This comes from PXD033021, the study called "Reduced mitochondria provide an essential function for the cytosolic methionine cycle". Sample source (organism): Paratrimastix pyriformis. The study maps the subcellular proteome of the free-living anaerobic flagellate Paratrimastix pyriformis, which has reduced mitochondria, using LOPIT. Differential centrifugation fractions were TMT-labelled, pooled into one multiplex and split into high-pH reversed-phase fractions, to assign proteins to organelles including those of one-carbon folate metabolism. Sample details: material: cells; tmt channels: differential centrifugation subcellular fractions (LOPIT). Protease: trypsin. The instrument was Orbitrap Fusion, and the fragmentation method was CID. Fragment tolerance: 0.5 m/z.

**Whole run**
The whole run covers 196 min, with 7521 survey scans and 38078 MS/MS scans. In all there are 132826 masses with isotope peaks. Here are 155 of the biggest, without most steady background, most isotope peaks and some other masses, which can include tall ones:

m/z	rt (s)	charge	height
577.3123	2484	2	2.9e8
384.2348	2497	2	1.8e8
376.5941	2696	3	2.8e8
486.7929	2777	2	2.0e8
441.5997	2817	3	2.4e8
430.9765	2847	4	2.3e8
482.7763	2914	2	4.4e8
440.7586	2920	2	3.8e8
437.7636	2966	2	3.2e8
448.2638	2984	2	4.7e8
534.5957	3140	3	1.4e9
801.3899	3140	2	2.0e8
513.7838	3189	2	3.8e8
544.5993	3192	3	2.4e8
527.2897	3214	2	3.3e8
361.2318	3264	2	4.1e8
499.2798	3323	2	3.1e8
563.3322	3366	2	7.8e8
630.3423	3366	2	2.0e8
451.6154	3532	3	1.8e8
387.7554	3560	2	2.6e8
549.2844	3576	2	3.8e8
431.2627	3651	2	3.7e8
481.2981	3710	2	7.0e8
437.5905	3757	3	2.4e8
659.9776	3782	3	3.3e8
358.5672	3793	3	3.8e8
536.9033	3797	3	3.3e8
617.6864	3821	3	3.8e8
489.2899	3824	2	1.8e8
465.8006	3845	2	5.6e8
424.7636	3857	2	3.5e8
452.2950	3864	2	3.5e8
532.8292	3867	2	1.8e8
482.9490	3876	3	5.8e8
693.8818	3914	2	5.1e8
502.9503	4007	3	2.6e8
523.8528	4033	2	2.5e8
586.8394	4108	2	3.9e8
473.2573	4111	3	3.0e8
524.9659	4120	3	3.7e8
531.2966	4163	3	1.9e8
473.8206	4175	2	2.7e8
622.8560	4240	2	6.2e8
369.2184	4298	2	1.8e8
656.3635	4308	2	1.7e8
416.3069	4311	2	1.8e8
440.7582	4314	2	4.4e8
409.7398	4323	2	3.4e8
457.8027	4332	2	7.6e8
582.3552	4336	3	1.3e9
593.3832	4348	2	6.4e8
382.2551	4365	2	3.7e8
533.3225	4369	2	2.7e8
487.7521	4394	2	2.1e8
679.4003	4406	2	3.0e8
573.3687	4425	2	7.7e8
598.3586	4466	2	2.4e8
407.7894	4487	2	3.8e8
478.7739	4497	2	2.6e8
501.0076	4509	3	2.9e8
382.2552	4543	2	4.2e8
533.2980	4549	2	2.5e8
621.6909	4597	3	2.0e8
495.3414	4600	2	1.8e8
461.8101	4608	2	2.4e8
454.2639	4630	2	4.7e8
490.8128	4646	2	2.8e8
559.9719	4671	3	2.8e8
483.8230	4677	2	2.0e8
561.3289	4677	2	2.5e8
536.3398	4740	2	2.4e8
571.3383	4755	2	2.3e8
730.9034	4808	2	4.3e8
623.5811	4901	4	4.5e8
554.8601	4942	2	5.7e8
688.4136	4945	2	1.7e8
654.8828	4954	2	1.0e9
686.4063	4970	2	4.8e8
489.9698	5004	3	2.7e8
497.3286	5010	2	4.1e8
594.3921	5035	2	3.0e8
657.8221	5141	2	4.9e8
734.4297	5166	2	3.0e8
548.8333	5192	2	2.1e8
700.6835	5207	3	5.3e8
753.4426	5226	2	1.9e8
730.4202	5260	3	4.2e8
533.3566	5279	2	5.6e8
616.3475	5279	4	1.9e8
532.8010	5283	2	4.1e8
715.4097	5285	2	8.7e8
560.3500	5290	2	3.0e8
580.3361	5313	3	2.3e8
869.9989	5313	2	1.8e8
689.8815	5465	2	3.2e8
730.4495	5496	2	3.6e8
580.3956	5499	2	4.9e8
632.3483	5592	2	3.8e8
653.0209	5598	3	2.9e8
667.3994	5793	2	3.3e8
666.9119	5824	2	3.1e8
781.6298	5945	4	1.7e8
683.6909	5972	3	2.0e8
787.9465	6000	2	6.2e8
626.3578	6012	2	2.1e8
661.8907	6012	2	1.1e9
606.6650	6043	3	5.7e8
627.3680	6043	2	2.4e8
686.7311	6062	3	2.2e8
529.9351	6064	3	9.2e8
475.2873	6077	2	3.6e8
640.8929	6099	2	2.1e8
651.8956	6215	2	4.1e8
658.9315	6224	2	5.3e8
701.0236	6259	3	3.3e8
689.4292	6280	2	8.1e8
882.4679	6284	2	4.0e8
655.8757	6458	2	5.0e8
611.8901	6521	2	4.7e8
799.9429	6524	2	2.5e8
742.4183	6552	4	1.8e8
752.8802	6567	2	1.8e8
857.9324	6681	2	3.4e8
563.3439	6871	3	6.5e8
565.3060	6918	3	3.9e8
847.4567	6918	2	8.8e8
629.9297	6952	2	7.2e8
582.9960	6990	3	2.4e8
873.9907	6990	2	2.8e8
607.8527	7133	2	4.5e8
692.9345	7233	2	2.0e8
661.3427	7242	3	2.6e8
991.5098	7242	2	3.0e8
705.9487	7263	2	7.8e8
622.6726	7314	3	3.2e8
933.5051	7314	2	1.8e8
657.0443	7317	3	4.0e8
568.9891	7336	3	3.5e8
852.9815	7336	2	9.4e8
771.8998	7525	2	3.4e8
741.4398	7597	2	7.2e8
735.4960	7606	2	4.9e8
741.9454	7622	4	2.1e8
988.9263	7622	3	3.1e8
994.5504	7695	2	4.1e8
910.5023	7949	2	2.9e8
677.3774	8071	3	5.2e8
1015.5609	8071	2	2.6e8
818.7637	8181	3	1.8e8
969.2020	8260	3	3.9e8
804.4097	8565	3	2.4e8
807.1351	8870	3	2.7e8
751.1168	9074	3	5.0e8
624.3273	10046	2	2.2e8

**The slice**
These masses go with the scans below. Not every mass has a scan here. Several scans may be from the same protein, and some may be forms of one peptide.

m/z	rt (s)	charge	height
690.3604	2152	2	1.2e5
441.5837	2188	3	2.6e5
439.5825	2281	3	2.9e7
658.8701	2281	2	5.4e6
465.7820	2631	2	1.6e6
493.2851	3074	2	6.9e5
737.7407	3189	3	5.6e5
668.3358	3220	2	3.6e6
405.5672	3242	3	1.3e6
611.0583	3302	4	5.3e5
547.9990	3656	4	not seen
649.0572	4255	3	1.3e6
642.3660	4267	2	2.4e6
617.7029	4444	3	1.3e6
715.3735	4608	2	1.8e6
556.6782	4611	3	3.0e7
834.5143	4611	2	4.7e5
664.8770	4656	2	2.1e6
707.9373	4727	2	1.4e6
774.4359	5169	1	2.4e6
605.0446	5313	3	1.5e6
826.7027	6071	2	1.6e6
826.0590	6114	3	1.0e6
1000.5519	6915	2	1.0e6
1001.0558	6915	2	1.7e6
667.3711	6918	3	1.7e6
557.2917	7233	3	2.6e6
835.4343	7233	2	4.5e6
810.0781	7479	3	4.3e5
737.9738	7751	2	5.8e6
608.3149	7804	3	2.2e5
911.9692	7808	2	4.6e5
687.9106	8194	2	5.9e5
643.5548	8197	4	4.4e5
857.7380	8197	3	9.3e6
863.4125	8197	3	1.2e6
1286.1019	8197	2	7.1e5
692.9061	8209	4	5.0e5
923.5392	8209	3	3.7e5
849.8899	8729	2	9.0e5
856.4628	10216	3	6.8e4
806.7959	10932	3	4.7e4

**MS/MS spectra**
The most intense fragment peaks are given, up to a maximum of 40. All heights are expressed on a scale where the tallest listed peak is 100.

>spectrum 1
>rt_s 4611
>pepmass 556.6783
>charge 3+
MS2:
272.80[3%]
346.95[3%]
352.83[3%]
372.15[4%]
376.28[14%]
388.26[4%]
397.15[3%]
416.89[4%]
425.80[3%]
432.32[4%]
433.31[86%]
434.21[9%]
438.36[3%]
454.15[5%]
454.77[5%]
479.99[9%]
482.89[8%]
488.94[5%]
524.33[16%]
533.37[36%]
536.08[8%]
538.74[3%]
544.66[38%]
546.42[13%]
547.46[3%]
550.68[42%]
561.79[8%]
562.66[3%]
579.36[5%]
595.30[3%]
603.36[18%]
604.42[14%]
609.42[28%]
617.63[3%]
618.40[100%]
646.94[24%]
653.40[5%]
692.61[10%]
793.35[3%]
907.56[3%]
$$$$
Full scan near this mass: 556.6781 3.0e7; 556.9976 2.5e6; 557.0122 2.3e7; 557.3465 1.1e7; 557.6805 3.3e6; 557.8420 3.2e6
Rank 1: (tmt)-HVLITGGGTGLGK(tmt) - 99%
Peak assignments: 376.28 [y1] | 433.31 [y2] | 546.42 [y3] | 603.36 [y4] | 352.83 [y5^2+] | 488.94 [y9^2+] | 579.36 [b3] | 692.61 [b4] | 425.80 [b6^2+] | 907.56 [b7] | 482.89 [b8^2+] | 533.37 [b9^2+] | 561.79 [b10^2+] | 618.40 [b11^2+] | 646.94 [b12^2+] | 479.99 [y9-H2O^2+] | 416.89 [b6-H2O^2+] | 524.33 [b9-H2O^2+] | 609.42 [b11-H2O^2+] | 550.68 [prec-H2O^3+] | 434.21 [y2 iso1] | 547.46 [y3 iso1]

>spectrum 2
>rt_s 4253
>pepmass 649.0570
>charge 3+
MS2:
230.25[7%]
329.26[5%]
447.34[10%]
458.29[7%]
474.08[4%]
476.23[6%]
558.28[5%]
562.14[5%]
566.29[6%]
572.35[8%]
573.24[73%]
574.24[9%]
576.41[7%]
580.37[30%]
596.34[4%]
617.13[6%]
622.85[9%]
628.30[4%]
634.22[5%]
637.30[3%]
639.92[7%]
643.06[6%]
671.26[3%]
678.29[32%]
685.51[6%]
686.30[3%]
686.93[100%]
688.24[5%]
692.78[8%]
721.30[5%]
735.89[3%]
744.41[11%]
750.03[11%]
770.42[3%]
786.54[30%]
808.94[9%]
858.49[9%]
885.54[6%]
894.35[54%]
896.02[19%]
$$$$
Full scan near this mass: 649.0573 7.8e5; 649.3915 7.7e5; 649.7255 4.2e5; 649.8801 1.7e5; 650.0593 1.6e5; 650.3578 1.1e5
Rank 1: (tmt)-VEN(deam)QTK(tmt)PIEAK(tmt) - 95%
Peak assignments: 447.34 [y2] | 576.41 [y3] | 786.54 [y5] | 572.35 [y6^2+] | 622.85 [y7^2+] | 686.93 [y8^2+] | 744.41 [y9^2+] | 808.94 [y10^2+] | 329.26 [b1] | 458.29 [b2] | 573.24 [b3] | 580.37 [b6^2+] | 685.51 [b8^2+] | 750.03 [b9^2+] | 558.28 [y3-H2O] | 574.24 [b3 iso1]

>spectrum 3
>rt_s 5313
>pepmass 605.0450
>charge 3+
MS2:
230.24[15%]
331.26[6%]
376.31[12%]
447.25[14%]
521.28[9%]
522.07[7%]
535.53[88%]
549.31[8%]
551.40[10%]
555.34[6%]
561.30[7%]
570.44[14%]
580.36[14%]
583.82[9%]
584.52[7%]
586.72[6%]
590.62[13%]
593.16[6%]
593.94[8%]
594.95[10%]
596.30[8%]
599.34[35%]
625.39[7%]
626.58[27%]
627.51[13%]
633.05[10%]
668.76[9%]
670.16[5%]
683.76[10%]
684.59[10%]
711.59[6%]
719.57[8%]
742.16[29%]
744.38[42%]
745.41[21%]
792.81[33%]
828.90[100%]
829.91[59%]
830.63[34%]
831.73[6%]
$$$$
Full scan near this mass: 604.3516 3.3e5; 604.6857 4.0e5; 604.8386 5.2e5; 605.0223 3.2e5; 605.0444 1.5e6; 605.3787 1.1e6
Rank 1: (tmt)-TFAYK(tmt)PSLAK(tmt) - 99%
Peak assignments: 376.31 [y1] | 447.25 [y2] | 744.38 [y5] | 551.40 [y6^2+] | 633.05 [y7^2+] | 668.76 [y8^2+] | 742.16 [y9^2+] | 331.26 [b1] | 549.31 [b3] | 535.53 [b5^2+] | 583.82 [b6^2+] | 683.76 [b8^2+] | 719.57 [b9^2+] | 521.28 [a3] | 599.34 [prec-H2O^3+] | 745.41 [y5 iso1]

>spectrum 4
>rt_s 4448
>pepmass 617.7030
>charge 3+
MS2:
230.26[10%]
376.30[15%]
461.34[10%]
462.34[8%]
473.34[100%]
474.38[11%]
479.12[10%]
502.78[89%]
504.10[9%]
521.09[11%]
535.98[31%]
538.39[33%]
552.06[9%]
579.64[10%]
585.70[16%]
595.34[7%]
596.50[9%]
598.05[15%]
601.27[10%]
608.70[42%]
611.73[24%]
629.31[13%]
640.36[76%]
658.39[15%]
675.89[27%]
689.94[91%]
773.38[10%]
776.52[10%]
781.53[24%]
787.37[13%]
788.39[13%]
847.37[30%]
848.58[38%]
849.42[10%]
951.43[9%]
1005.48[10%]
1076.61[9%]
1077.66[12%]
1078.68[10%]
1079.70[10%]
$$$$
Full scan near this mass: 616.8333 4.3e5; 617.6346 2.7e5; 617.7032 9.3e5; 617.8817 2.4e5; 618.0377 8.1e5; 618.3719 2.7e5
Rank 1: (tmt)-K(tmt)SNTDAFGVPK(tmt) - 99%
Peak assignments: 376.30 [y1] | 473.34 [y2] | 629.31 [y4] | 776.52 [y5] | 847.37 [y6] | 502.78 [b5^2+] | 538.39 [b6^2+] | 640.36 [b8^2+] | 689.94 [b9^2+] | 474.38 [y2 iso1]

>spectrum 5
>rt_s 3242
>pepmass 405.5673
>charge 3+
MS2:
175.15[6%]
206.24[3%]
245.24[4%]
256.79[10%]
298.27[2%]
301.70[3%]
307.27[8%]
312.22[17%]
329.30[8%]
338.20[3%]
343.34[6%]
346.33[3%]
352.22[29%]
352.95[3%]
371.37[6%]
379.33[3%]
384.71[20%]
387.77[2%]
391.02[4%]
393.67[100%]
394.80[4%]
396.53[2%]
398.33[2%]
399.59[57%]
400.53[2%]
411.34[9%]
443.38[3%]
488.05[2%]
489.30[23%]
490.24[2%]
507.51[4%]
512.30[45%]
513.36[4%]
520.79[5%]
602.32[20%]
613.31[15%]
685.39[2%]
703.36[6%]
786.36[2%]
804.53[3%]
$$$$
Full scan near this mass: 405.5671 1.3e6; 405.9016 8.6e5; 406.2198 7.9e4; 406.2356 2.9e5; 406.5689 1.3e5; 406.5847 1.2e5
Rank 1: (tmt)-VC(cam)LTTVHR - 99%
Peak assignments: 175.15 [y1] | 312.22 [y2] | 411.34 [y3] | 206.24 [y3^2+] | 512.30 [y4] | 256.79 [y4^2+] | 613.31 [y5] | 307.27 [y5^2+] | 329.30 [b1] | 489.30 [b2] | 602.32 [b3] | 703.36 [b4] | 352.22 [b4^2+] | 804.53 [b5] | 520.79 [b7^2+] | 685.39 [b4-H2O] | 343.34 [b4-H2O^2+] | 393.67 [b5-H2O^2+] | 443.38 [b6-H2O^2+] | 399.59 [prec-H2O^3+] | 490.24 [b2 iso1] | 513.36 [y4 iso1]

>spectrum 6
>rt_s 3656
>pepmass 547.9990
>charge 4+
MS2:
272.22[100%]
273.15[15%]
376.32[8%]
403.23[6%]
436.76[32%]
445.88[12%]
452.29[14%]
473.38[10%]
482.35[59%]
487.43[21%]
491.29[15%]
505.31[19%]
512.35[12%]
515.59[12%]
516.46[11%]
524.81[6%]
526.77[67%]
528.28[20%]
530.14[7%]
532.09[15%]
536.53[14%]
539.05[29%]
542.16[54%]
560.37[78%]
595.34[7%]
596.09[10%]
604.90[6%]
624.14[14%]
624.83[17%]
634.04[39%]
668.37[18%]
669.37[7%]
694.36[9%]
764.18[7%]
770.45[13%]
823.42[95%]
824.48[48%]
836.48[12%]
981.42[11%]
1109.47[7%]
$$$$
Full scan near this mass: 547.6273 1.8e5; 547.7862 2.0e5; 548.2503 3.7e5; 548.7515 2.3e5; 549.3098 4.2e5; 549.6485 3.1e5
Rank 1: not identified

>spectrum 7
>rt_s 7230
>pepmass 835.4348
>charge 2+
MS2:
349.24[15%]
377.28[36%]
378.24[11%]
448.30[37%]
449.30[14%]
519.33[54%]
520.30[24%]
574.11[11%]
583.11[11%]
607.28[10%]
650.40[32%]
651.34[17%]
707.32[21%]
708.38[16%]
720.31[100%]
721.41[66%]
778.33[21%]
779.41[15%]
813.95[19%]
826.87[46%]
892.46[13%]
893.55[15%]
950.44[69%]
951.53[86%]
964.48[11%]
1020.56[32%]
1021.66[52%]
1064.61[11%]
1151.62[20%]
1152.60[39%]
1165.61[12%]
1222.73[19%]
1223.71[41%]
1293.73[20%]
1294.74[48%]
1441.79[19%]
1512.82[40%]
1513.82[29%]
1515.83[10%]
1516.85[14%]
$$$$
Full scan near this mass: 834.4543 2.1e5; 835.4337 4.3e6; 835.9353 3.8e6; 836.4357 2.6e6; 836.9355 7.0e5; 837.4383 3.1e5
Rank 1: (tmt)-FAAMGAGDITIMSR - 99%
Peak assignments: 607.28 [y5] | 720.31 [y6] | 892.46 [y8] | 1020.56 [y10] | 1151.62 [y11] | 1222.73 [y12] | 1293.73 [y13] | 377.28 [b1] | 448.30 [b2] | 519.33 [b3] | 650.40 [b4] | 707.32 [b5] | 778.33 [b6] | 950.44 [b8] | 349.24 [a1] | 826.87 [prec-H2O^2+] | 378.24 [b1 iso1] | 449.30 [b2 iso1] | 520.30 [b3 iso1] | 651.34 [b4 iso1]

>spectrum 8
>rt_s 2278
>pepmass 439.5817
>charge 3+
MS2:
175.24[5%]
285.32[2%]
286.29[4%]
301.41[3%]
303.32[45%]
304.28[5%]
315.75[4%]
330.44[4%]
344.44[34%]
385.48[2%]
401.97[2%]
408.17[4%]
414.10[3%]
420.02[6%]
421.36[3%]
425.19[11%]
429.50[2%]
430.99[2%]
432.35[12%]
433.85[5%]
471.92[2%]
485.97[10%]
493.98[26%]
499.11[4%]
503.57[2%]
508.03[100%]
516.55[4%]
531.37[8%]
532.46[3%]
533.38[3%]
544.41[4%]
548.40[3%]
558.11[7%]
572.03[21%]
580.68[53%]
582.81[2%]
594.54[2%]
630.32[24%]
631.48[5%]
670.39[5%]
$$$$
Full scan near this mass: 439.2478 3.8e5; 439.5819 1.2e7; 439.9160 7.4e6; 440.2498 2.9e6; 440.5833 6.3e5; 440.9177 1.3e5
Rank 1: (tmt)-AMVRPTEQR - 99%
Peak assignments: 175.24 [y1] | 303.32 [y2] | 533.38 [y4] | 630.32 [y5] | 315.75 [y5^2+] | 301.41 [b1] | 531.37 [b3] | 344.44 [b4^2+] | 508.03 [b7^2+] | 572.03 [b8^2+] | 286.29 [y2-NH3] | 432.35 [y3 or b2] | 532.46 [b3 iso1] | 631.48 [y5 iso1]

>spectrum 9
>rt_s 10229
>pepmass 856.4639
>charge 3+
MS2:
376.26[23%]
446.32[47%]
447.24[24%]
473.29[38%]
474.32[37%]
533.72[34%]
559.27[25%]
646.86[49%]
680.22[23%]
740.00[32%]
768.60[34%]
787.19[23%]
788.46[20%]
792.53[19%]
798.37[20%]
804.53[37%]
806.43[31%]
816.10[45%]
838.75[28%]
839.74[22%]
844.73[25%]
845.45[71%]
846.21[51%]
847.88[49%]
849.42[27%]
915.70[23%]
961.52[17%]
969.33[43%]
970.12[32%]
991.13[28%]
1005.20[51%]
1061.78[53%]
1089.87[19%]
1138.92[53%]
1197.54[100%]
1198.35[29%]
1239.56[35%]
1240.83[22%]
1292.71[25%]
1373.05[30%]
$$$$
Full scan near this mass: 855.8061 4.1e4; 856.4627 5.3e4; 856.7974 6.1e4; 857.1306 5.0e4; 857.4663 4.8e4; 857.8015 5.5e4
Rank 1: (tmt)-SEVNFYPLIWGASSEVITAVR - 90%
Peak assignments: 446.32 [y4] | 559.27 [y5] | 787.19 [y7] | 961.52 [y9] | 806.43 [b5] | 969.33 [b6] | 1292.71 [b9] | 740.00 [b10^2+] | 768.60 [b11^2+] | 847.88 [b13^2+] | 1005.20 [b16^2+] | 1197.54 [b20^2+] | 788.46 [b5-H2O] | 838.75 [b13-H2O^2+] | 1138.92 [b19-H2O^2+] | 1061.78 [y19^2+ or b17^2+]

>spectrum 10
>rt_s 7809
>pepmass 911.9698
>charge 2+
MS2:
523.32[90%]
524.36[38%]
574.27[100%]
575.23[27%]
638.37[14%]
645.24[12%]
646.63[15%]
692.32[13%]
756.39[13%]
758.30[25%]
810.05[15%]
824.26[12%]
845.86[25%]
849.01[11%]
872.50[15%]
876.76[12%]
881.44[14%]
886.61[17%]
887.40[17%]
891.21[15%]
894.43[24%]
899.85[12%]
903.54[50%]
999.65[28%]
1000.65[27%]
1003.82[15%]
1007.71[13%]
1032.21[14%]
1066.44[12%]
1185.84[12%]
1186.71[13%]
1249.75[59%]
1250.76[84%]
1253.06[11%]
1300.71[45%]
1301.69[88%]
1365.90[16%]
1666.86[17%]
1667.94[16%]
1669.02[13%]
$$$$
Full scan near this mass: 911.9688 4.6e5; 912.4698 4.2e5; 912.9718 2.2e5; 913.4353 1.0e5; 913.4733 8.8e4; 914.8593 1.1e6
Rank 1: (tmt)-TQDALQLWDFGSGR - 99%
Peak assignments: 523.32 [y5] | 638.37 [y6] | 824.26 [y7] | 1249.75 [y11] | 574.27 [b3] | 645.24 [b4] | 758.30 [b5] | 886.61 [b6] | 999.65 [b7] | 1185.84 [b8] | 1300.71 [b9] | 524.36 [y5 iso1] | 575.23 [b3 iso1]

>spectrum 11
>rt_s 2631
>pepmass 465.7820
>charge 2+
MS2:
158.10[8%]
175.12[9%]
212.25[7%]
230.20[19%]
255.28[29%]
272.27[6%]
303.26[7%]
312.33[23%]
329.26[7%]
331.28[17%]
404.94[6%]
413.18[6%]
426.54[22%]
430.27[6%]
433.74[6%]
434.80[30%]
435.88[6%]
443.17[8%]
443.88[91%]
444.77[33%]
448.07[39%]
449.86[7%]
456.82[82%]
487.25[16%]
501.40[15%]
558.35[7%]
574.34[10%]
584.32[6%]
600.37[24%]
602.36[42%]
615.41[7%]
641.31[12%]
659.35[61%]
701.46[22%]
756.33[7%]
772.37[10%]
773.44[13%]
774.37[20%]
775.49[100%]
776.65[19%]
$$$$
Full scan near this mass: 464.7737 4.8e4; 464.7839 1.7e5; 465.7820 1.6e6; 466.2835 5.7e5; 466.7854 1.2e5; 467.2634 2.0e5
Rank 1: (tmt)-TLGTGPR - 99%
Peak assignments: 175.12 [y1] | 272.27 [y2] | 329.26 [y3] | 430.27 [y4] | 487.25 [y5] | 600.37 [y6] | 331.28 [b1] | 501.40 [b3] | 602.36 [b4] | 659.35 [b5] | 756.33 [b6] | 158.10 [y1-NH3] | 413.18 [y4-NH3] | 584.32 [b4-H2O] | 641.31 [b5-H2O] | 303.26 [a1] | 574.34 [a4] | 456.82 [prec-H2O^2+]

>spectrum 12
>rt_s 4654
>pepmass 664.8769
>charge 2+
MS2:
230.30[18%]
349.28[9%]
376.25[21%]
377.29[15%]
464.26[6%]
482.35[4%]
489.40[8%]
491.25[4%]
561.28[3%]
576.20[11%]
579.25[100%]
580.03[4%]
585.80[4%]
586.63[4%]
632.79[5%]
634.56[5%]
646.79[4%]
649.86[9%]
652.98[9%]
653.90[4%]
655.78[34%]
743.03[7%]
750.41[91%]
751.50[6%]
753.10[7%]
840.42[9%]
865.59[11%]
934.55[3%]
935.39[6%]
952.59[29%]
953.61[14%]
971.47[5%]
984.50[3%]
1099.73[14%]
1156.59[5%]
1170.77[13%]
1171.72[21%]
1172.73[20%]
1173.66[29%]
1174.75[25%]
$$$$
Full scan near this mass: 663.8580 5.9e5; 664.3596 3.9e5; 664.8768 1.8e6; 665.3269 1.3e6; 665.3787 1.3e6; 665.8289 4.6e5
Rank 1: (tmt)-FSDSSSLK(tmt) - 99%
Peak assignments: 376.25 [y1] | 489.40 [y2] | 576.20 [y3] | 750.41 [y5] | 865.59 [y6] | 952.59 [y7] | 464.26 [b2] | 579.25 [b3] | 840.42 [b6] | 934.55 [y7-H2O] | 561.28 [b3-H2O] | 349.28 [a1] | 655.78 [prec-H2O^2+] | 751.50 [y5 iso1]

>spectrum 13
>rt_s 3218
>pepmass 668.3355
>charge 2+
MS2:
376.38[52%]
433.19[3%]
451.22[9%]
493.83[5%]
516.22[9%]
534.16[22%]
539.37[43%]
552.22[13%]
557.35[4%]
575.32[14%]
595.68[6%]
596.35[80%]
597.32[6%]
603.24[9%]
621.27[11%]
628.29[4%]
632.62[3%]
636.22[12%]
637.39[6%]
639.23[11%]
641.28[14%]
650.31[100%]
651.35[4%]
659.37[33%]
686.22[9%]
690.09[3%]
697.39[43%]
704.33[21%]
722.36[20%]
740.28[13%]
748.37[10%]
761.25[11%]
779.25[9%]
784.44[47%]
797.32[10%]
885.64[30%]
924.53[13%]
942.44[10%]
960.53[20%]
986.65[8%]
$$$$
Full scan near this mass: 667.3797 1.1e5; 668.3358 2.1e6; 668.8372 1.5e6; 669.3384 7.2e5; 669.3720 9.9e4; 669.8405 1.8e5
Rank 1: ADYTTSTGYK(tmt) - 99%
Peak assignments: 376.38 [y1] | 539.37 [y2] | 596.35 [y3] | 697.39 [y4] | 784.44 [y5] | 986.65 [y7] | 493.83 [y7^2+] | 575.32 [y8^2+] | 451.22 [b4] | 552.22 [b5] | 639.23 [b6] | 740.28 [b7] | 797.32 [b8] | 960.53 [b9] | 433.19 [b4-H2O] | 534.16 [b5-H2O] | 621.27 [b6-H2O] | 722.36 [b7-H2O] | 779.25 [b8-H2O] | 942.44 [b9-H2O] | 659.37 [prec-H2O^2+] | 597.32 [y3 iso1]

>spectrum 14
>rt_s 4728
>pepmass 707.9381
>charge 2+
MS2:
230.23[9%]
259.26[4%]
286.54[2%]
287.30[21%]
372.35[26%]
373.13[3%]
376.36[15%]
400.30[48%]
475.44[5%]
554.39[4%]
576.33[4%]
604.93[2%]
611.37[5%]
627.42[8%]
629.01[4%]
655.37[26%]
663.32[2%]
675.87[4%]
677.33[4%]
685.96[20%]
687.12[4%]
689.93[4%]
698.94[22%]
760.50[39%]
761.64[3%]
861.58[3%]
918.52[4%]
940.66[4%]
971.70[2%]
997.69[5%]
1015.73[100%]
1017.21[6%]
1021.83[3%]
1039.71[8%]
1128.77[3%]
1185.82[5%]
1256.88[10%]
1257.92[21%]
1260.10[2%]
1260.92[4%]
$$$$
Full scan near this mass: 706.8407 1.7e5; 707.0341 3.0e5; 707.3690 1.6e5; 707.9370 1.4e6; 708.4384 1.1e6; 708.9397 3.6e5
Rank 1: (tmt)-GLPGTPSTVK(tmt) - 99%
Peak assignments: 376.36 [y1] | 475.44 [y2] | 576.33 [y3] | 760.50 [y5] | 861.58 [y6] | 918.52 [y7] | 1015.73 [y8] | 1128.77 [y9] | 287.30 [b1] | 400.30 [b2] | 554.39 [b4] | 655.37 [b5] | 940.66 [b8] | 1039.71 [b9] | 997.69 [y8-H2O] | 259.26 [a1] | 372.35 [a2] | 627.42 [a5] | 698.94 [prec-H2O^2+] | 761.64 [y5 iso1]

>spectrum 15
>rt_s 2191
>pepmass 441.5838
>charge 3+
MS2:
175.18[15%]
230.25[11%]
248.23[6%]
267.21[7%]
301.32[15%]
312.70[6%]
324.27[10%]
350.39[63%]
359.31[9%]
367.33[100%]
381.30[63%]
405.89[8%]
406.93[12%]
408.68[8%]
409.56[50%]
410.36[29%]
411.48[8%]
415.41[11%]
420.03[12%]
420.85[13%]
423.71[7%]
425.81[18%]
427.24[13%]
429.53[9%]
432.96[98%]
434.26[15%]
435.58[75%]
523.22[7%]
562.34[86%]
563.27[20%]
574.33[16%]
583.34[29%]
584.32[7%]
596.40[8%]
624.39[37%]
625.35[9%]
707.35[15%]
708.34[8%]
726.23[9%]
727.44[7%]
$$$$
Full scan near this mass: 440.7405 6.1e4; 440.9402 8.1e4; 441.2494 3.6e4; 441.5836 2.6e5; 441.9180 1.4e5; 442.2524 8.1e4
Rank 1: no reliable match

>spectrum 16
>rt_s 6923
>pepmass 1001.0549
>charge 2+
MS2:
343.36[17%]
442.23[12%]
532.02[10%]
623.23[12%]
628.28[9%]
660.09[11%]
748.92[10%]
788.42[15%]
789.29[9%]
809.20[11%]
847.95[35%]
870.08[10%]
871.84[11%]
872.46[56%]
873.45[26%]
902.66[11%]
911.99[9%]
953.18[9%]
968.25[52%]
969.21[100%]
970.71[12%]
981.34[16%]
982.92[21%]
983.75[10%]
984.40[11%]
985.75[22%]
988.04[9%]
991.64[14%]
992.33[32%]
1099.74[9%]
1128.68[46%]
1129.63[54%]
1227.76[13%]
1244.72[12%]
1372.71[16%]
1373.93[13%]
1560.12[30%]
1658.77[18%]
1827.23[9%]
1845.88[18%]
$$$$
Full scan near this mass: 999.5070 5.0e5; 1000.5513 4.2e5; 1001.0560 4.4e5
Rank 1: (tmt)-LVSVEDLNLQGAGTAQR picked at isotope +1 - 75%; alternatively (tmt)-LVSVEDLNLQ(deam)GAGTAQR - 20%
The extra dalton could be deamidation or an isotope peak.
Peak assignments (first sequence): 532.02 [y5] | 660.09 [y7] | 788.42 [y8] | 1128.68 [y11] | 1372.71 [y13] | 343.36 [b1] | 442.23 [b2] | 628.28 [b4] | 872.46 [b6] | 985.75 [b7] | 1099.74 [b8] | 991.64 [prec-H2O^2+] | 789.29 [y8 iso1] | 873.45 [b6 iso1]

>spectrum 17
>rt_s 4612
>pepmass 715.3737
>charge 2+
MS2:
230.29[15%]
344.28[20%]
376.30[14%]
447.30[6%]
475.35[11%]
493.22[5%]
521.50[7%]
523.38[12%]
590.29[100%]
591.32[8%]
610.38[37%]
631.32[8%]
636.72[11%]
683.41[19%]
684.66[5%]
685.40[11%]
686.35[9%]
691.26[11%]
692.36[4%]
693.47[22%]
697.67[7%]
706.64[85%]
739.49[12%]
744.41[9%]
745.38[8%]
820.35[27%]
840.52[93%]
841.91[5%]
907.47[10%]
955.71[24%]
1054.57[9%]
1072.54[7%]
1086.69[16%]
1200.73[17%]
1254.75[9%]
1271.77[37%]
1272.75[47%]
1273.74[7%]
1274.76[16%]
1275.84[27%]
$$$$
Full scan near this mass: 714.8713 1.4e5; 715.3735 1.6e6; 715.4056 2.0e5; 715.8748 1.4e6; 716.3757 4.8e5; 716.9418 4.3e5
Rank 1: (tmt)-NMDTESFK(tmt) - 99%
Peak assignments: 376.30 [y1] | 523.38 [y2] | 610.38 [y3] | 739.49 [y4] | 840.52 [y5] | 955.71 [y6] | 1086.69 [y7] | 344.28 [b1] | 475.35 [b2] | 590.29 [b3] | 691.26 [b4] | 820.35 [b5] | 907.47 [b6] | 1054.57 [b7] | 447.30 [a2] | 706.64 [prec-H2O^2+] | 591.32 [b3 iso1] | 692.36 [b4 iso1]

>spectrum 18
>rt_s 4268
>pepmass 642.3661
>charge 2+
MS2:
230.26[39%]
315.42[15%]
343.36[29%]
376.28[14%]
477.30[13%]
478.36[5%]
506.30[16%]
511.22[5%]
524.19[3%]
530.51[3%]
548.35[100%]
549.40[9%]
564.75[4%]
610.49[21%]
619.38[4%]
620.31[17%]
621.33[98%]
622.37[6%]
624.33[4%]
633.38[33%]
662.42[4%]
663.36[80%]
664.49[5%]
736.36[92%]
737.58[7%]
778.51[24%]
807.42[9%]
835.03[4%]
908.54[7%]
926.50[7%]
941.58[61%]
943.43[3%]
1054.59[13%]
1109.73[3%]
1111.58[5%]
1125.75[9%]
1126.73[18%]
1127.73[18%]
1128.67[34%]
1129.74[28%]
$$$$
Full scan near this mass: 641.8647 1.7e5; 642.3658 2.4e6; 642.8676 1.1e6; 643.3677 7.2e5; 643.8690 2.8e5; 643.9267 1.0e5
Rank 1: (tmt)-IYDDATK(tmt) - 99%
Peak assignments: 376.28 [y1] | 477.30 [y2] | 548.35 [y3] | 663.36 [y4] | 778.51 [y5] | 941.58 [y6] | 343.36 [b1] | 506.30 [b2] | 621.33 [b3] | 736.36 [b4] | 807.42 [b5] | 908.54 [b6] | 633.38 [prec-H2O^2+] | 549.40 [y3 iso1] | 622.37 [b3 iso1] | 664.49 [y4 iso1]

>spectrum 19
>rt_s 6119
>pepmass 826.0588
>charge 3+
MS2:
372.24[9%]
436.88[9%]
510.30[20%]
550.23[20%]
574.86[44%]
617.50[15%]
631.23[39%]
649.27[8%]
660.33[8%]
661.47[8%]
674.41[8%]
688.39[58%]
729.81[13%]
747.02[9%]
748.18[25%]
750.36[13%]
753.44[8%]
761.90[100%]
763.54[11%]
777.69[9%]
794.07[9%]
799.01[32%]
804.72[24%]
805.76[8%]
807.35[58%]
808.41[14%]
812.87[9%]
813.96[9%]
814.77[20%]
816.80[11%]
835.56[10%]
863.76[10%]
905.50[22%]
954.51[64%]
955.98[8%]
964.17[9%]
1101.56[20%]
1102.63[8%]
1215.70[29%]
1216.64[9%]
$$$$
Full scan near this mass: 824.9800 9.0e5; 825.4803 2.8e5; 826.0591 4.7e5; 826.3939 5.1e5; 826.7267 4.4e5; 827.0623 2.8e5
Rank 1: (tmt)-VYHNEM(ox)ELNFFGTVNTC(cam)R - 99%
Peak assignments: 550.23 [y4] | 649.27 [y5] | 750.36 [y6] | 807.35 [y7] | 954.51 [y8] | 1101.56 [y9] | 1215.70 [y10] | 729.81 [y12^2+] | 372.24 [b4^2+] | 436.88 [b5^2+] | 510.30 [b6^2+] | 574.86 [b7^2+] | 631.23 [b8^2+] | 688.39 [b9^2+] | 761.90 [b10^2+] | 835.56 [b11^2+] | 964.17 [b14^2+] | 794.07 [y13-H2O^2+] | 905.50 [b13-H2O^2+] | 808.41 [y7 iso1] | 1102.63 [y9 iso1] | 1216.64 [y10 iso1]

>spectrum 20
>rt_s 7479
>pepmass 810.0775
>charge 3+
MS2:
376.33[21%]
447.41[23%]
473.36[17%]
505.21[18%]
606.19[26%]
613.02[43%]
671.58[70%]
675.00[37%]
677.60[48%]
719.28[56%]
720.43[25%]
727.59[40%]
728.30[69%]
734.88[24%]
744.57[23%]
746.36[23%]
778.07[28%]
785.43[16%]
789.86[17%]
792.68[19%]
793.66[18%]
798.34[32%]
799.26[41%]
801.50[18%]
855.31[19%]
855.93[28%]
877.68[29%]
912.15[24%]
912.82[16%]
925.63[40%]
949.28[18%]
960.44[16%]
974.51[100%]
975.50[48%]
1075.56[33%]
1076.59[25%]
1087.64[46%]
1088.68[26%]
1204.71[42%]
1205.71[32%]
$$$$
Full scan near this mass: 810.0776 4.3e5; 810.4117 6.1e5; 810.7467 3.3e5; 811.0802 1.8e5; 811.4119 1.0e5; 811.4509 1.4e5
Rank 1: (tmt)-IC(cam)GDALDIHEDQILTGSWR - 99%
Peak assignments: 505.21 [y4] | 606.19 [y5] | 719.28 [y6] | 960.44 [y8] | 1075.56 [y9] | 1204.71 [y10] | 671.58 [y11^2+] | 727.59 [y12^2+] | 785.43 [y13^2+] | 877.68 [y15^2+] | 746.36 [b5] | 974.51 [b7] | 1087.64 [b8] | 613.02 [b9^2+] | 677.60 [b10^2+] | 734.88 [b11^2+] | 799.26 [b12^2+] | 855.31 [b13^2+] | 912.15 [b14^2+] | 789.86 [b12-H2O^2+] | 720.43 [y6 iso1] | 975.50 [b7 iso1] | 1076.59 [y9 iso1] | 1088.68 [b8 iso1] | 1205.71 [y10 iso1]

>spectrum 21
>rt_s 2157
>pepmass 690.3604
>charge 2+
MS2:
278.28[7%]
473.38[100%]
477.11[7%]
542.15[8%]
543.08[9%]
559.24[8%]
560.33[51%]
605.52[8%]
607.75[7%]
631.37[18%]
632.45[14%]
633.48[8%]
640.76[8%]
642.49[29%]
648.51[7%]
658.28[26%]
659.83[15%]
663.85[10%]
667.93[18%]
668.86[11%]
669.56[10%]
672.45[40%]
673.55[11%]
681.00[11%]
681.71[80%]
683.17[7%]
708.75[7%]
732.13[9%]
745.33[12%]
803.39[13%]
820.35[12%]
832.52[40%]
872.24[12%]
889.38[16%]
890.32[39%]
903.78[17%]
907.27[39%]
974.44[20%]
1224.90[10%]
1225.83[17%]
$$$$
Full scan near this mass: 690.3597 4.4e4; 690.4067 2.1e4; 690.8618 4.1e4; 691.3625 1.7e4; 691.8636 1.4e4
Rank 1: YNQAASNASPK(tmt) - 99%
Peak assignments: 473.38 [y2] | 560.33 [y3] | 631.37 [y4] | 745.33 [y5] | 832.52 [y6] | 974.44 [y8] | 278.28 [b2] | 477.11 [b4] | 820.35 [b8] | 907.27 [b9] | 732.13 [b7-NH3] | 803.39 [b8-NH3] | 889.38 [b9-H2O] | 890.32 [b9-NH3] | 681.71 [prec-H2O^2+]

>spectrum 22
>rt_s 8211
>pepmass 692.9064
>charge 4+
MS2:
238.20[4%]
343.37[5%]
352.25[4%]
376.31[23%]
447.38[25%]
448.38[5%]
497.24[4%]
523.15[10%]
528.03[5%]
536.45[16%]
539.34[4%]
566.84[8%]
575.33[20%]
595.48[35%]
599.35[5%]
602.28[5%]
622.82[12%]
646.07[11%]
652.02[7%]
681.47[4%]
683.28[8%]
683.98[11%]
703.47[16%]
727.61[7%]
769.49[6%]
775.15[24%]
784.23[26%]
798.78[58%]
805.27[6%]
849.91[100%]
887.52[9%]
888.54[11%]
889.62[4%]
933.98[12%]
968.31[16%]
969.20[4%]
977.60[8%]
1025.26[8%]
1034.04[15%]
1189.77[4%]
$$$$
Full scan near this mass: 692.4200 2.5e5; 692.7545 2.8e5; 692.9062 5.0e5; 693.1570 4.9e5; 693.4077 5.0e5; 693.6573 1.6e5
Rank 1: (tmt)-FK(tmt)GEALVSYLMPASIQQAK(tmt) - 99%
Peak assignments: 376.31 [y1] | 447.38 [y2] | 575.33 [y3] | 703.47 [y4] | 352.25 [y4^2+] | 536.45 [y8^2+] | 646.07 [b8^2+] | 727.61 [b9^2+] | 784.23 [b10^2+] | 849.91 [b11^2+] | 933.98 [b13^2+] | 1034.04 [b15^2+] | 968.31 [b14-H2O^2+] | 448.38 [y2 iso1]

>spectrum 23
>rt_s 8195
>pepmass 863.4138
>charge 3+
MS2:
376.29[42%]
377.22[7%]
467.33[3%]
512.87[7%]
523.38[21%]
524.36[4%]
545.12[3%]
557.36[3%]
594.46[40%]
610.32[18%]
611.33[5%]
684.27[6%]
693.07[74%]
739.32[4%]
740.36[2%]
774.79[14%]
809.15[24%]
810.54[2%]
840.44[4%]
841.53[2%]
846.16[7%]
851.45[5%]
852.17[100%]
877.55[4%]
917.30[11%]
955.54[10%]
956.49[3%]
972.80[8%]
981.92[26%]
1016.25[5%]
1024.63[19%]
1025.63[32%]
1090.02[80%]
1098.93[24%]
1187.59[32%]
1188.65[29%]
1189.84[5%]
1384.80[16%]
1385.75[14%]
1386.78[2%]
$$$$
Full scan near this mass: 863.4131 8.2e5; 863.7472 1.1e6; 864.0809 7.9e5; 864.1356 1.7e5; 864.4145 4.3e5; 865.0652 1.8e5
Rank 1: (tmt)-IDVC(cam)C(cam)FYPSNM(ox)DTESFK(tmt) picked at isotope +1 - 85%; alternatively (tmt)-IDVC(cam)C(cam)FYPSN(deam)M(ox)DTESFK(tmt) - 5%
The extra dalton could be deamidation or an isotope peak.
Peak assignments (first sequence): 376.29 [y1] | 523.38 [y2] | 610.32 [y3] | 739.32 [y4] | 840.44 [y5] | 955.54 [y6] | 1016.25 [y14^2+] | 557.36 [b3] | 877.55 [b5] | 512.87 [b6^2+] | 1187.59 [b7] | 594.46 [b7^2+] | 1024.63 [b6 or b15-NH3^2+] | 377.22 [y1 iso1] | 524.36 [y2 iso1] | 611.33 [y3 iso1] | 740.36 [y4 iso1] | 841.53 [y5 iso1] | 956.49 [y6 iso1] | 1188.65 [b7 iso1]

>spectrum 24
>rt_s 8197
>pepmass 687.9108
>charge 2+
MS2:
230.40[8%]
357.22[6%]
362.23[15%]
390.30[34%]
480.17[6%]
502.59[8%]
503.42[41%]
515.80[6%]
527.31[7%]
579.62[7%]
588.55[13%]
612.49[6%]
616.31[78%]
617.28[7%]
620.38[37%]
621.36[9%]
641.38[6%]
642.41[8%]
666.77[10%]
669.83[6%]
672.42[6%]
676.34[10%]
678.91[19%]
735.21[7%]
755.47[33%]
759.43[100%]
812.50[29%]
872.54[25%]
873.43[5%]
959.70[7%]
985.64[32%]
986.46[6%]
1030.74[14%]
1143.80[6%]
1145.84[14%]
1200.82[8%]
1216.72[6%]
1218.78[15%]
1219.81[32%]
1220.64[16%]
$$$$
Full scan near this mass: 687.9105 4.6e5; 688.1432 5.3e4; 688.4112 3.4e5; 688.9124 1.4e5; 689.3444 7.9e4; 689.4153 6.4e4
Rank 1: (tmt)-C(cam)LIPVFALGR - 99%
Peak assignments: 759.43 [y7] | 872.54 [y8] | 985.64 [y9] | 390.30 [b1] | 503.42 [b2] | 616.31 [b3] | 812.50 [b5] | 959.70 [b6] | 1030.74 [b7] | 1143.80 [b8] | 1200.82 [b9] | 362.23 [a1] | 588.55 [a3] | 678.91 [prec-H2O^2+] | 617.28 [b3 iso1] | 873.43 [y8 iso1] | 986.46 [y9 iso1]

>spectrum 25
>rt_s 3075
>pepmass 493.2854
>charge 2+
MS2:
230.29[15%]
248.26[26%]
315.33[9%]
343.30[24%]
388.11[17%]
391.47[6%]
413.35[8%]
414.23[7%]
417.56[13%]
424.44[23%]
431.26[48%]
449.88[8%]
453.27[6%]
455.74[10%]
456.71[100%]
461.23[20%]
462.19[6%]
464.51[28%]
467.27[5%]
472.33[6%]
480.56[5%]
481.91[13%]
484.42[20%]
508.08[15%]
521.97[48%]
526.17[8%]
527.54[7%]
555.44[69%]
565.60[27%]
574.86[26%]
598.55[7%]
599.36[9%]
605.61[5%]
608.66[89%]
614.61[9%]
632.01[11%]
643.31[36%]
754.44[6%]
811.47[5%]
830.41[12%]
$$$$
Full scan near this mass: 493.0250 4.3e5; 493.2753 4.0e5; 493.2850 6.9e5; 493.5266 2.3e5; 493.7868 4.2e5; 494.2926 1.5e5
Rank 1: (tmt)-LPDQAGR - 45%
Peak assignments: 431.26 [y4] | 643.31 [y6] | 343.30 [b1] | 555.44 [b3] | 754.44 [b5] | 811.47 [b6] | 413.35 [y4-H2O] | 315.33 [a1] | 527.54 [a3] | 484.42 [prec-H2O^2+]

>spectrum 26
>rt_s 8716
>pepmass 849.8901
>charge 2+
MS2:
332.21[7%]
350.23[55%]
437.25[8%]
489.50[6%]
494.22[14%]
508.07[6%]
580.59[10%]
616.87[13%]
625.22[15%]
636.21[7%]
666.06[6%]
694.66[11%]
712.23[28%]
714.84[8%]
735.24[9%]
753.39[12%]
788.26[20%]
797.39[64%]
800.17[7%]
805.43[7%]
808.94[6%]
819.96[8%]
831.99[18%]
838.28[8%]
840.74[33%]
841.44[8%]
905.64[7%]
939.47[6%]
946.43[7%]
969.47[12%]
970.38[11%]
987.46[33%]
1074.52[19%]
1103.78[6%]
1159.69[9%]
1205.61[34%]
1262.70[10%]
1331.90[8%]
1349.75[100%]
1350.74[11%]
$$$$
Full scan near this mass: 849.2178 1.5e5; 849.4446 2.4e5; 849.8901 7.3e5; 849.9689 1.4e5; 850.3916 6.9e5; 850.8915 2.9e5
Rank 1: (tmt)-M(ox)FGTASFSMGSPFS - 99%
Peak assignments: 350.23 [y3] | 437.25 [y4] | 494.22 [y5] | 625.22 [y6] | 712.23 [y7] | 946.43 [y9] | 753.39 [b5] | 987.46 [b7] | 1074.52 [b8] | 1205.61 [b9] | 1262.70 [b10] | 1349.75 [b11] | 332.21 [y3-H2O] | 735.24 [b5-H2O] | 969.47 [b7-H2O] | 840.74 [prec-H2O^2+] | 1350.74 [b11 iso1]

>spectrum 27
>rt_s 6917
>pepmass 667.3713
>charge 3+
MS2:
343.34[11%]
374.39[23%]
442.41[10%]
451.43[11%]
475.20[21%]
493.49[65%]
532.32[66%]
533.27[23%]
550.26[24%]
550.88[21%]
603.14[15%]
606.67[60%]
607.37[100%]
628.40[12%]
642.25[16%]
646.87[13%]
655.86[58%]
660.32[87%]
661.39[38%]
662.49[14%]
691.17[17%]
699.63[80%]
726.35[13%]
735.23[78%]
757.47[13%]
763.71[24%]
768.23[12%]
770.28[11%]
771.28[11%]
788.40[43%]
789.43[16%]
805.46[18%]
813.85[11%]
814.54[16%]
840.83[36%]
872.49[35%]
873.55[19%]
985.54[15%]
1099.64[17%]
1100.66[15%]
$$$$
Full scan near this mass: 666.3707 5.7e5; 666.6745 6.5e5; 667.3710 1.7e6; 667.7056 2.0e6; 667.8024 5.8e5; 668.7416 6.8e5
Rank 1: (tmt)-LVSVEDLNLQGAGTAQR - 99%
Peak assignments: 475.20 [y4] | 532.32 [y5] | 660.32 [y7] | 788.40 [y8] | 451.43 [y9^2+] | 343.34 [b1] | 628.40 [b4] | 757.47 [b5] | 872.49 [b6] | 985.54 [b7] | 493.49 [b7^2+] | 1099.64 [b8] | 550.26 [b8^2+] | 606.67 [b9^2+] | 699.63 [b11^2+] | 735.23 [b12^2+] | 763.71 [b13^2+] | 813.85 [b14^2+] | 642.25 [y7-H2O] | 442.41 [b2 or y9-H2O^2+] | 533.27 [y5 iso1] | 661.39 [y7 iso1] | 789.43 [y8 iso1] | 873.55 [b6 iso1] | 1100.66 [b8 iso1]

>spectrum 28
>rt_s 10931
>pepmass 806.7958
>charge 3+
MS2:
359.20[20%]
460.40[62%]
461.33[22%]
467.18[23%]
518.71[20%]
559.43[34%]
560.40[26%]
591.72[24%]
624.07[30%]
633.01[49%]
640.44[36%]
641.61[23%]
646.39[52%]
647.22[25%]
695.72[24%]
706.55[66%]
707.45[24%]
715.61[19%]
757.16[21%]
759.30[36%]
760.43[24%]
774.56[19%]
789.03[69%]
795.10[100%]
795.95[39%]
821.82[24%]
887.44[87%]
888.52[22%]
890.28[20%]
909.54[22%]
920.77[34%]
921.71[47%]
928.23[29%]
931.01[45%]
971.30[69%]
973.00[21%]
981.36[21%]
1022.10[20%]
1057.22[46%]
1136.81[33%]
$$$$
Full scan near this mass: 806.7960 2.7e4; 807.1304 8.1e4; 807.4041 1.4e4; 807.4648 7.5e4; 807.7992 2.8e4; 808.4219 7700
Rank 1: (tmt)-ALLLPEDLSTFTELSVTALR - 90%
Peak assignments: 359.20 [y3] | 460.40 [y4] | 559.43 [y5] | 646.39 [y6] | 759.30 [y7] | 1136.81 [y10] | 890.28 [y16^2+] | 640.44 [b4] | 715.61 [b11^2+] | 887.44 [b14^2+] | 931.01 [b15^2+] | 633.01 [b10-H2O^2+] | 706.55 [b11-H2O^2+] | 757.16 [b12-H2O^2+] | 921.71 [b15-H2O^2+] | 971.30 [b16-H2O^2+] | 1057.22 [b18-H2O^2+] | 461.33 [y4 iso1] | 647.22 [y6 iso1]

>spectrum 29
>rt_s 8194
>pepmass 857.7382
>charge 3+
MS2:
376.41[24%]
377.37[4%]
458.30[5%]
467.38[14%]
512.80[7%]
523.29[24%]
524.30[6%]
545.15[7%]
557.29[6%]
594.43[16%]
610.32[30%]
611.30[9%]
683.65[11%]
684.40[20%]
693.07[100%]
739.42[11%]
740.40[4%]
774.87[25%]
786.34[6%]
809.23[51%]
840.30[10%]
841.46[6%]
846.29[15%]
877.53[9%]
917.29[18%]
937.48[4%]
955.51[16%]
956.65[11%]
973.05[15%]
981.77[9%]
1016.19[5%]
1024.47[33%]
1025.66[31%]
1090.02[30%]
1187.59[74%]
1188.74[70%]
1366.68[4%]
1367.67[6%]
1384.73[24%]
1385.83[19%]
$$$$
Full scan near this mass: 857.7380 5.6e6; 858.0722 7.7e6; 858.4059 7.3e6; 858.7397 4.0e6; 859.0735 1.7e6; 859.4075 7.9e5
Relative to scan 17, the neutral mass is about 1141.46 Da heavier. Shared peaks include scan 17's y1, y2, y3, y4, y5 and y6.
Rank 1: (tmt)-IDVC(cam)C(cam)FYPSNMDTESFK(tmt) - 99%
Peak assignments: 376.41 [y1] | 523.29 [y2] | 610.32 [y3] | 739.42 [y4] | 840.30 [y5] | 955.51 [y6] | 1384.73 [y10] | 693.07 [y10^2+] | 774.87 [y11^2+] | 458.30 [b2] | 557.29 [b3] | 877.53 [b5] | 1024.47 [b6] | 512.80 [b6^2+] | 1187.59 [b7] | 594.43 [b7^2+] | 809.23 [b11^2+] | 917.29 [b13^2+] | 981.77 [b14^2+] | 937.48 [y6-H2O] | 1366.68 [y10-H2O] | 1367.67 [y10-NH3] | 1016.19 [b15-H2O^2+] | 377.37 [y1 iso1] | 524.30 [y2 iso1] | 611.30 [y3 iso1] | 740.40 [y4 iso1] | 841.46 [y5 iso1] | 956.65 [y6 iso1] | 1188.74 [b7 iso1] | 1385.83 [y10 iso1]

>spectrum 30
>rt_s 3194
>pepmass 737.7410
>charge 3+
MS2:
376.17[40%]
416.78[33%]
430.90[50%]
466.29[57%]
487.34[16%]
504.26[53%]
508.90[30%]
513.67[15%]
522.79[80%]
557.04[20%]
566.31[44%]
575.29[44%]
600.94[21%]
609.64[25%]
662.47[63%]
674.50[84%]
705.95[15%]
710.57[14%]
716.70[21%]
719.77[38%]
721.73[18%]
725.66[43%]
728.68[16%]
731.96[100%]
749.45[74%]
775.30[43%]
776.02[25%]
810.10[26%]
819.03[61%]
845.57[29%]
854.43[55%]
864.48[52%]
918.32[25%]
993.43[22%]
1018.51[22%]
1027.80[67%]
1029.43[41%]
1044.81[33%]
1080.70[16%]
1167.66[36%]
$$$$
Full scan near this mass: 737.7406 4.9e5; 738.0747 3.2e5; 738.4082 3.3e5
Rank 1: (tmt)-K(tmt)SGEAISSEDSSAQK(tmt) - 99%
Peak assignments: 376.17 [y1] | 504.26 [y2] | 575.29 [y3] | 662.47 [y4] | 749.45 [y5] | 864.48 [y6] | 993.43 [y7] | 1080.70 [y8] | 1167.66 [y9] | 430.90 [b4^2+] | 466.29 [b5^2+] | 1044.81 [b6] | 522.79 [b6^2+] | 566.31 [b7^2+] | 609.64 [b8^2+] | 775.30 [b11^2+] | 819.03 [b12^2+] | 854.43 [b13^2+] | 918.32 [b14^2+] | 487.34 [y2-NH3] | 600.94 [b8-H2O^2+] | 810.10 [b12-H2O^2+] | 845.57 [b13-H2O^2+] | 674.50 [b2 or b9^2+]

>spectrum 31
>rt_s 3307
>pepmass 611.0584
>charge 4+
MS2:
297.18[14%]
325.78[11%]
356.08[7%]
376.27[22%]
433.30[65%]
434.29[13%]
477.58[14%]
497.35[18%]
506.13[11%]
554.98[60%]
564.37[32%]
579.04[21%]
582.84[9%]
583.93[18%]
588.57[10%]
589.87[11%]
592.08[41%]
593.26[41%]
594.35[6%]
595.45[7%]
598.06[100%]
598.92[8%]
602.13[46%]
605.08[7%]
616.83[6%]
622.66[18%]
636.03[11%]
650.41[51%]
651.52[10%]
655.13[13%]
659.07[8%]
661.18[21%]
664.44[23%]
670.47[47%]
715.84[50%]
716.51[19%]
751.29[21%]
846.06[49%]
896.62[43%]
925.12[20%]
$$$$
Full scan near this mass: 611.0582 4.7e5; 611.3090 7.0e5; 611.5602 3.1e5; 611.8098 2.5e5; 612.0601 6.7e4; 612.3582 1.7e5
Rank 1: (tmt)-THTGERPYVC(cam)PYTGC(cam)GK(tmt) - 98%
Peak assignments: 376.27 [y1] | 433.30 [y2] | 593.26 [y3] | 297.18 [y3^2+] | 650.41 [y4] | 325.78 [y4^2+] | 751.29 [y5] | 715.84 [b10^2+] | 846.06 [b12^2+] | 564.37 [b12^3+] | 896.62 [b13^2+] | 598.06 [b13^3+] | 925.12 [b14^2+] | 670.47 [b15^3+] | 636.03 [y9^2+ or b9^2+] | 434.29 [y2 iso1] | 594.35 [y3 iso1] | 651.52 [y4 iso1]

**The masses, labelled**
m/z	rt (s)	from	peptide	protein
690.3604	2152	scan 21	YNQAASNASPK(tmt)	Uncharacterized protein (A0ABQ8UEA1)
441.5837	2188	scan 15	unknown	-
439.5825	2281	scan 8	(tmt)-AMVRPTEQR	3-ketodihydrosphingosine reductase (A0ABQ8UCV7)
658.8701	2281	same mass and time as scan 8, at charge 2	(tmt)-AMVRPTEQR	3-ketodihydrosphingosine reductase (A0ABQ8UCV7)
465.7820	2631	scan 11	(tmt)-TLGTGPR	Vesicle-fusing ATPase (A0ABQ8UGM4)
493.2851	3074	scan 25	(tmt)-LPDQAGR (only a guess)	Vesicle-fusing ATPase (A0ABQ8UGM4), if the peptide is right
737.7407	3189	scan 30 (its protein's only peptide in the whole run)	(tmt)-K(tmt)SGEAISSEDSSAQK(tmt)	Fibronectin type-III domain-containing protein (A0ABQ8UQI7) (rests on one peptide)
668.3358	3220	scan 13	ADYTTSTGYK(tmt)	Uncharacterized protein (A0ABQ8UEA1)
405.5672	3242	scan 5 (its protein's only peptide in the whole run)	(tmt)-VC(cam)LTTVHR	Translation initiation factor eIF2B subunit epsilon (A0ABQ8UH58) (rests on one peptide)
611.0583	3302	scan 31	(tmt)-THTGERPYVC(cam)PYTGC(cam)GK(tmt)	Zinc finger protein (A0ABQ8UDX1)
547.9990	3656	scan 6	unknown	-
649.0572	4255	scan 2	(tmt)-VEN(deam)QTK(tmt)PIEAK(tmt)	3-ketodihydrosphingosine reductase (A0ABQ8UCV7)
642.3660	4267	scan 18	(tmt)-IYDDATK(tmt)	Autophagy-related protein 9 (A0ABQ8U9Q2)
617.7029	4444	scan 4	(tmt)-K(tmt)SNTDAFGVPK(tmt)	Transcription elongation factor (A0ABQ8ULX8)
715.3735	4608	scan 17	(tmt)-NMDTESFK(tmt)	3-ketodihydrosphingosine reductase (A0ABQ8UCV7)
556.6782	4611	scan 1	(tmt)-HVLITGGGTGLGK(tmt)	3-ketodihydrosphingosine reductase (A0ABQ8UCV7)
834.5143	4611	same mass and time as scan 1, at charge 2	(tmt)-HVLITGGGTGLGK(tmt)	3-ketodihydrosphingosine reductase (A0ABQ8UCV7)
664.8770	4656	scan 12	(tmt)-FSDSSSLK(tmt)	Zinc finger protein (A0ABQ8UDX1)
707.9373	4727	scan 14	(tmt)-GLPGTPSTVK(tmt)	Uncharacterized protein (A0ABQ8UEA1)
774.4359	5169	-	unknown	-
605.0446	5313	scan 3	(tmt)-TFAYK(tmt)PSLAK(tmt)	Zinc finger protein (A0ABQ8UDX1)
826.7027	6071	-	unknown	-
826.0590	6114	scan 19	(tmt)-VYHNEM(ox)ELNFFGTVNTC(cam)R	3-ketodihydrosphingosine reductase (A0ABQ8UCV7)
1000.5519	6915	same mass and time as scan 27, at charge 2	(tmt)-LVSVEDLNLQGAGTAQR	Vesicle-fusing ATPase (A0ABQ8UGM4)
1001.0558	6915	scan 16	(tmt)-LVSVEDLNLQGAGTAQR picked at isotope +1 (uncertain)	Vesicle-fusing ATPase (A0ABQ8UGM4)
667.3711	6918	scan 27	(tmt)-LVSVEDLNLQGAGTAQR	Vesicle-fusing ATPase (A0ABQ8UGM4)
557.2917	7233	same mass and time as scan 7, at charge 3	(tmt)-FAAMGAGDITIMSR	3-ketodihydrosphingosine reductase (A0ABQ8UCV7)
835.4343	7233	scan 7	(tmt)-FAAMGAGDITIMSR	3-ketodihydrosphingosine reductase (A0ABQ8UCV7)
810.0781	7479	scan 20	(tmt)-IC(cam)GDALDIHEDQILTGSWR	Autophagy-related protein 9 (A0ABQ8U9Q2)
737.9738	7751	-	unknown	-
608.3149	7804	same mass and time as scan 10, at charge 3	(tmt)-TQDALQLWDFGSGR	Autophagy-related protein 9 (A0ABQ8U9Q2)
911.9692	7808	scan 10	(tmt)-TQDALQLWDFGSGR	Autophagy-related protein 9 (A0ABQ8U9Q2)
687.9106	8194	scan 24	(tmt)-C(cam)LIPVFALGR	Cleavage and polyadenylation specificity factor 73 (A0ABQ8UFM2)
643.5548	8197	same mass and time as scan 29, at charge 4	(tmt)-IDVC(cam)C(cam)FYPSNMDTESFK(tmt)	3-ketodihydrosphingosine reductase (A0ABQ8UCV7)
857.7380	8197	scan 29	(tmt)-IDVC(cam)C(cam)FYPSNMDTESFK(tmt)	3-ketodihydrosphingosine reductase (A0ABQ8UCV7)
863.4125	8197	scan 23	(tmt)-IDVC(cam)C(cam)FYPSNM(ox)DTESFK(tmt) picked at isotope +1	3-ketodihydrosphingosine reductase (A0ABQ8UCV7)
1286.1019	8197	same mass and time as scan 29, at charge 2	(tmt)-IDVC(cam)C(cam)FYPSNMDTESFK(tmt)	3-ketodihydrosphingosine reductase (A0ABQ8UCV7)
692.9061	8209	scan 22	(tmt)-FK(tmt)GEALVSYLMPASIQQAK(tmt)	Transcription elongation factor (A0ABQ8ULX8)
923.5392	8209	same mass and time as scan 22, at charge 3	(tmt)-FK(tmt)GEALVSYLMPASIQQAK(tmt)	Transcription elongation factor (A0ABQ8ULX8)
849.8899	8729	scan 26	(tmt)-M(ox)FGTASFSMGSPFS	Uncharacterized protein (A0ABQ8UEA1)
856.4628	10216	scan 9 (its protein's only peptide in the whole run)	(tmt)-SEVNFYPLIWGASSEVITAVR	Uncharacterized protein (A0ABQ8U4A2) (rests on one peptide)
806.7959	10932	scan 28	(tmt)-ALLLPEDLSTFTELSVTALR	Cleavage and polyadenylation specificity factor 73 (A0ABQ8UFM2)

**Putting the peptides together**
- Scans 1, 2, 7, 8, 17, 19, 23 and 29: 7 peptides of 3-ketodihydrosphingosine reductase (PAPYR_7502, A0ABQ8UCV7). These scans cover residues 151-163, 169-182, 197-205, 258-275 and 339-366 of its 477 residues.
- Scans 3, 12 and 31: 3 peptides of Zinc finger protein (PAPYR_7036, A0ABQ8UDX1). These scans cover residues 87-103, 134-143 and 165-172 of its 635 residues.
- Scans 4 and 22: 2 peptides of Transcription elongation factor (PAPYR_3573, A0ABQ8ULX8). These scans cover residues 78-88 and 139-157 of its 593 residues.
- Scans 10, 18 and 20: 3 peptides of Autophagy-related protein 9 (PAPYR_8869, A0ABQ8U9Q2). These scans cover residues 531-537 and 599-631 of its 747 residues.
- Scans 11, 16 and 27: 2 peptides of Vesicle-fusing ATPase (PAPYR_7015, A0ABQ8UGM4). These scans cover residues 486-492 and 653-669 of its 845 residues. Scan 25 may belong here too.
- Scans 13, 14, 21 and 26: 4 peptides of Uncharacterized protein (PAPYR_6931, A0ABQ8UEA1). These scans cover residues 180-189, 205-218 and 236-256 of its 289 residues.
- Scans 24 and 28: 2 peptides of Cleavage and polyadenylation specificity factor 73 (PAPYR_7461, A0ABQ8UFM2). These scans cover residues 289-298 and 556-575 of its 930 residues.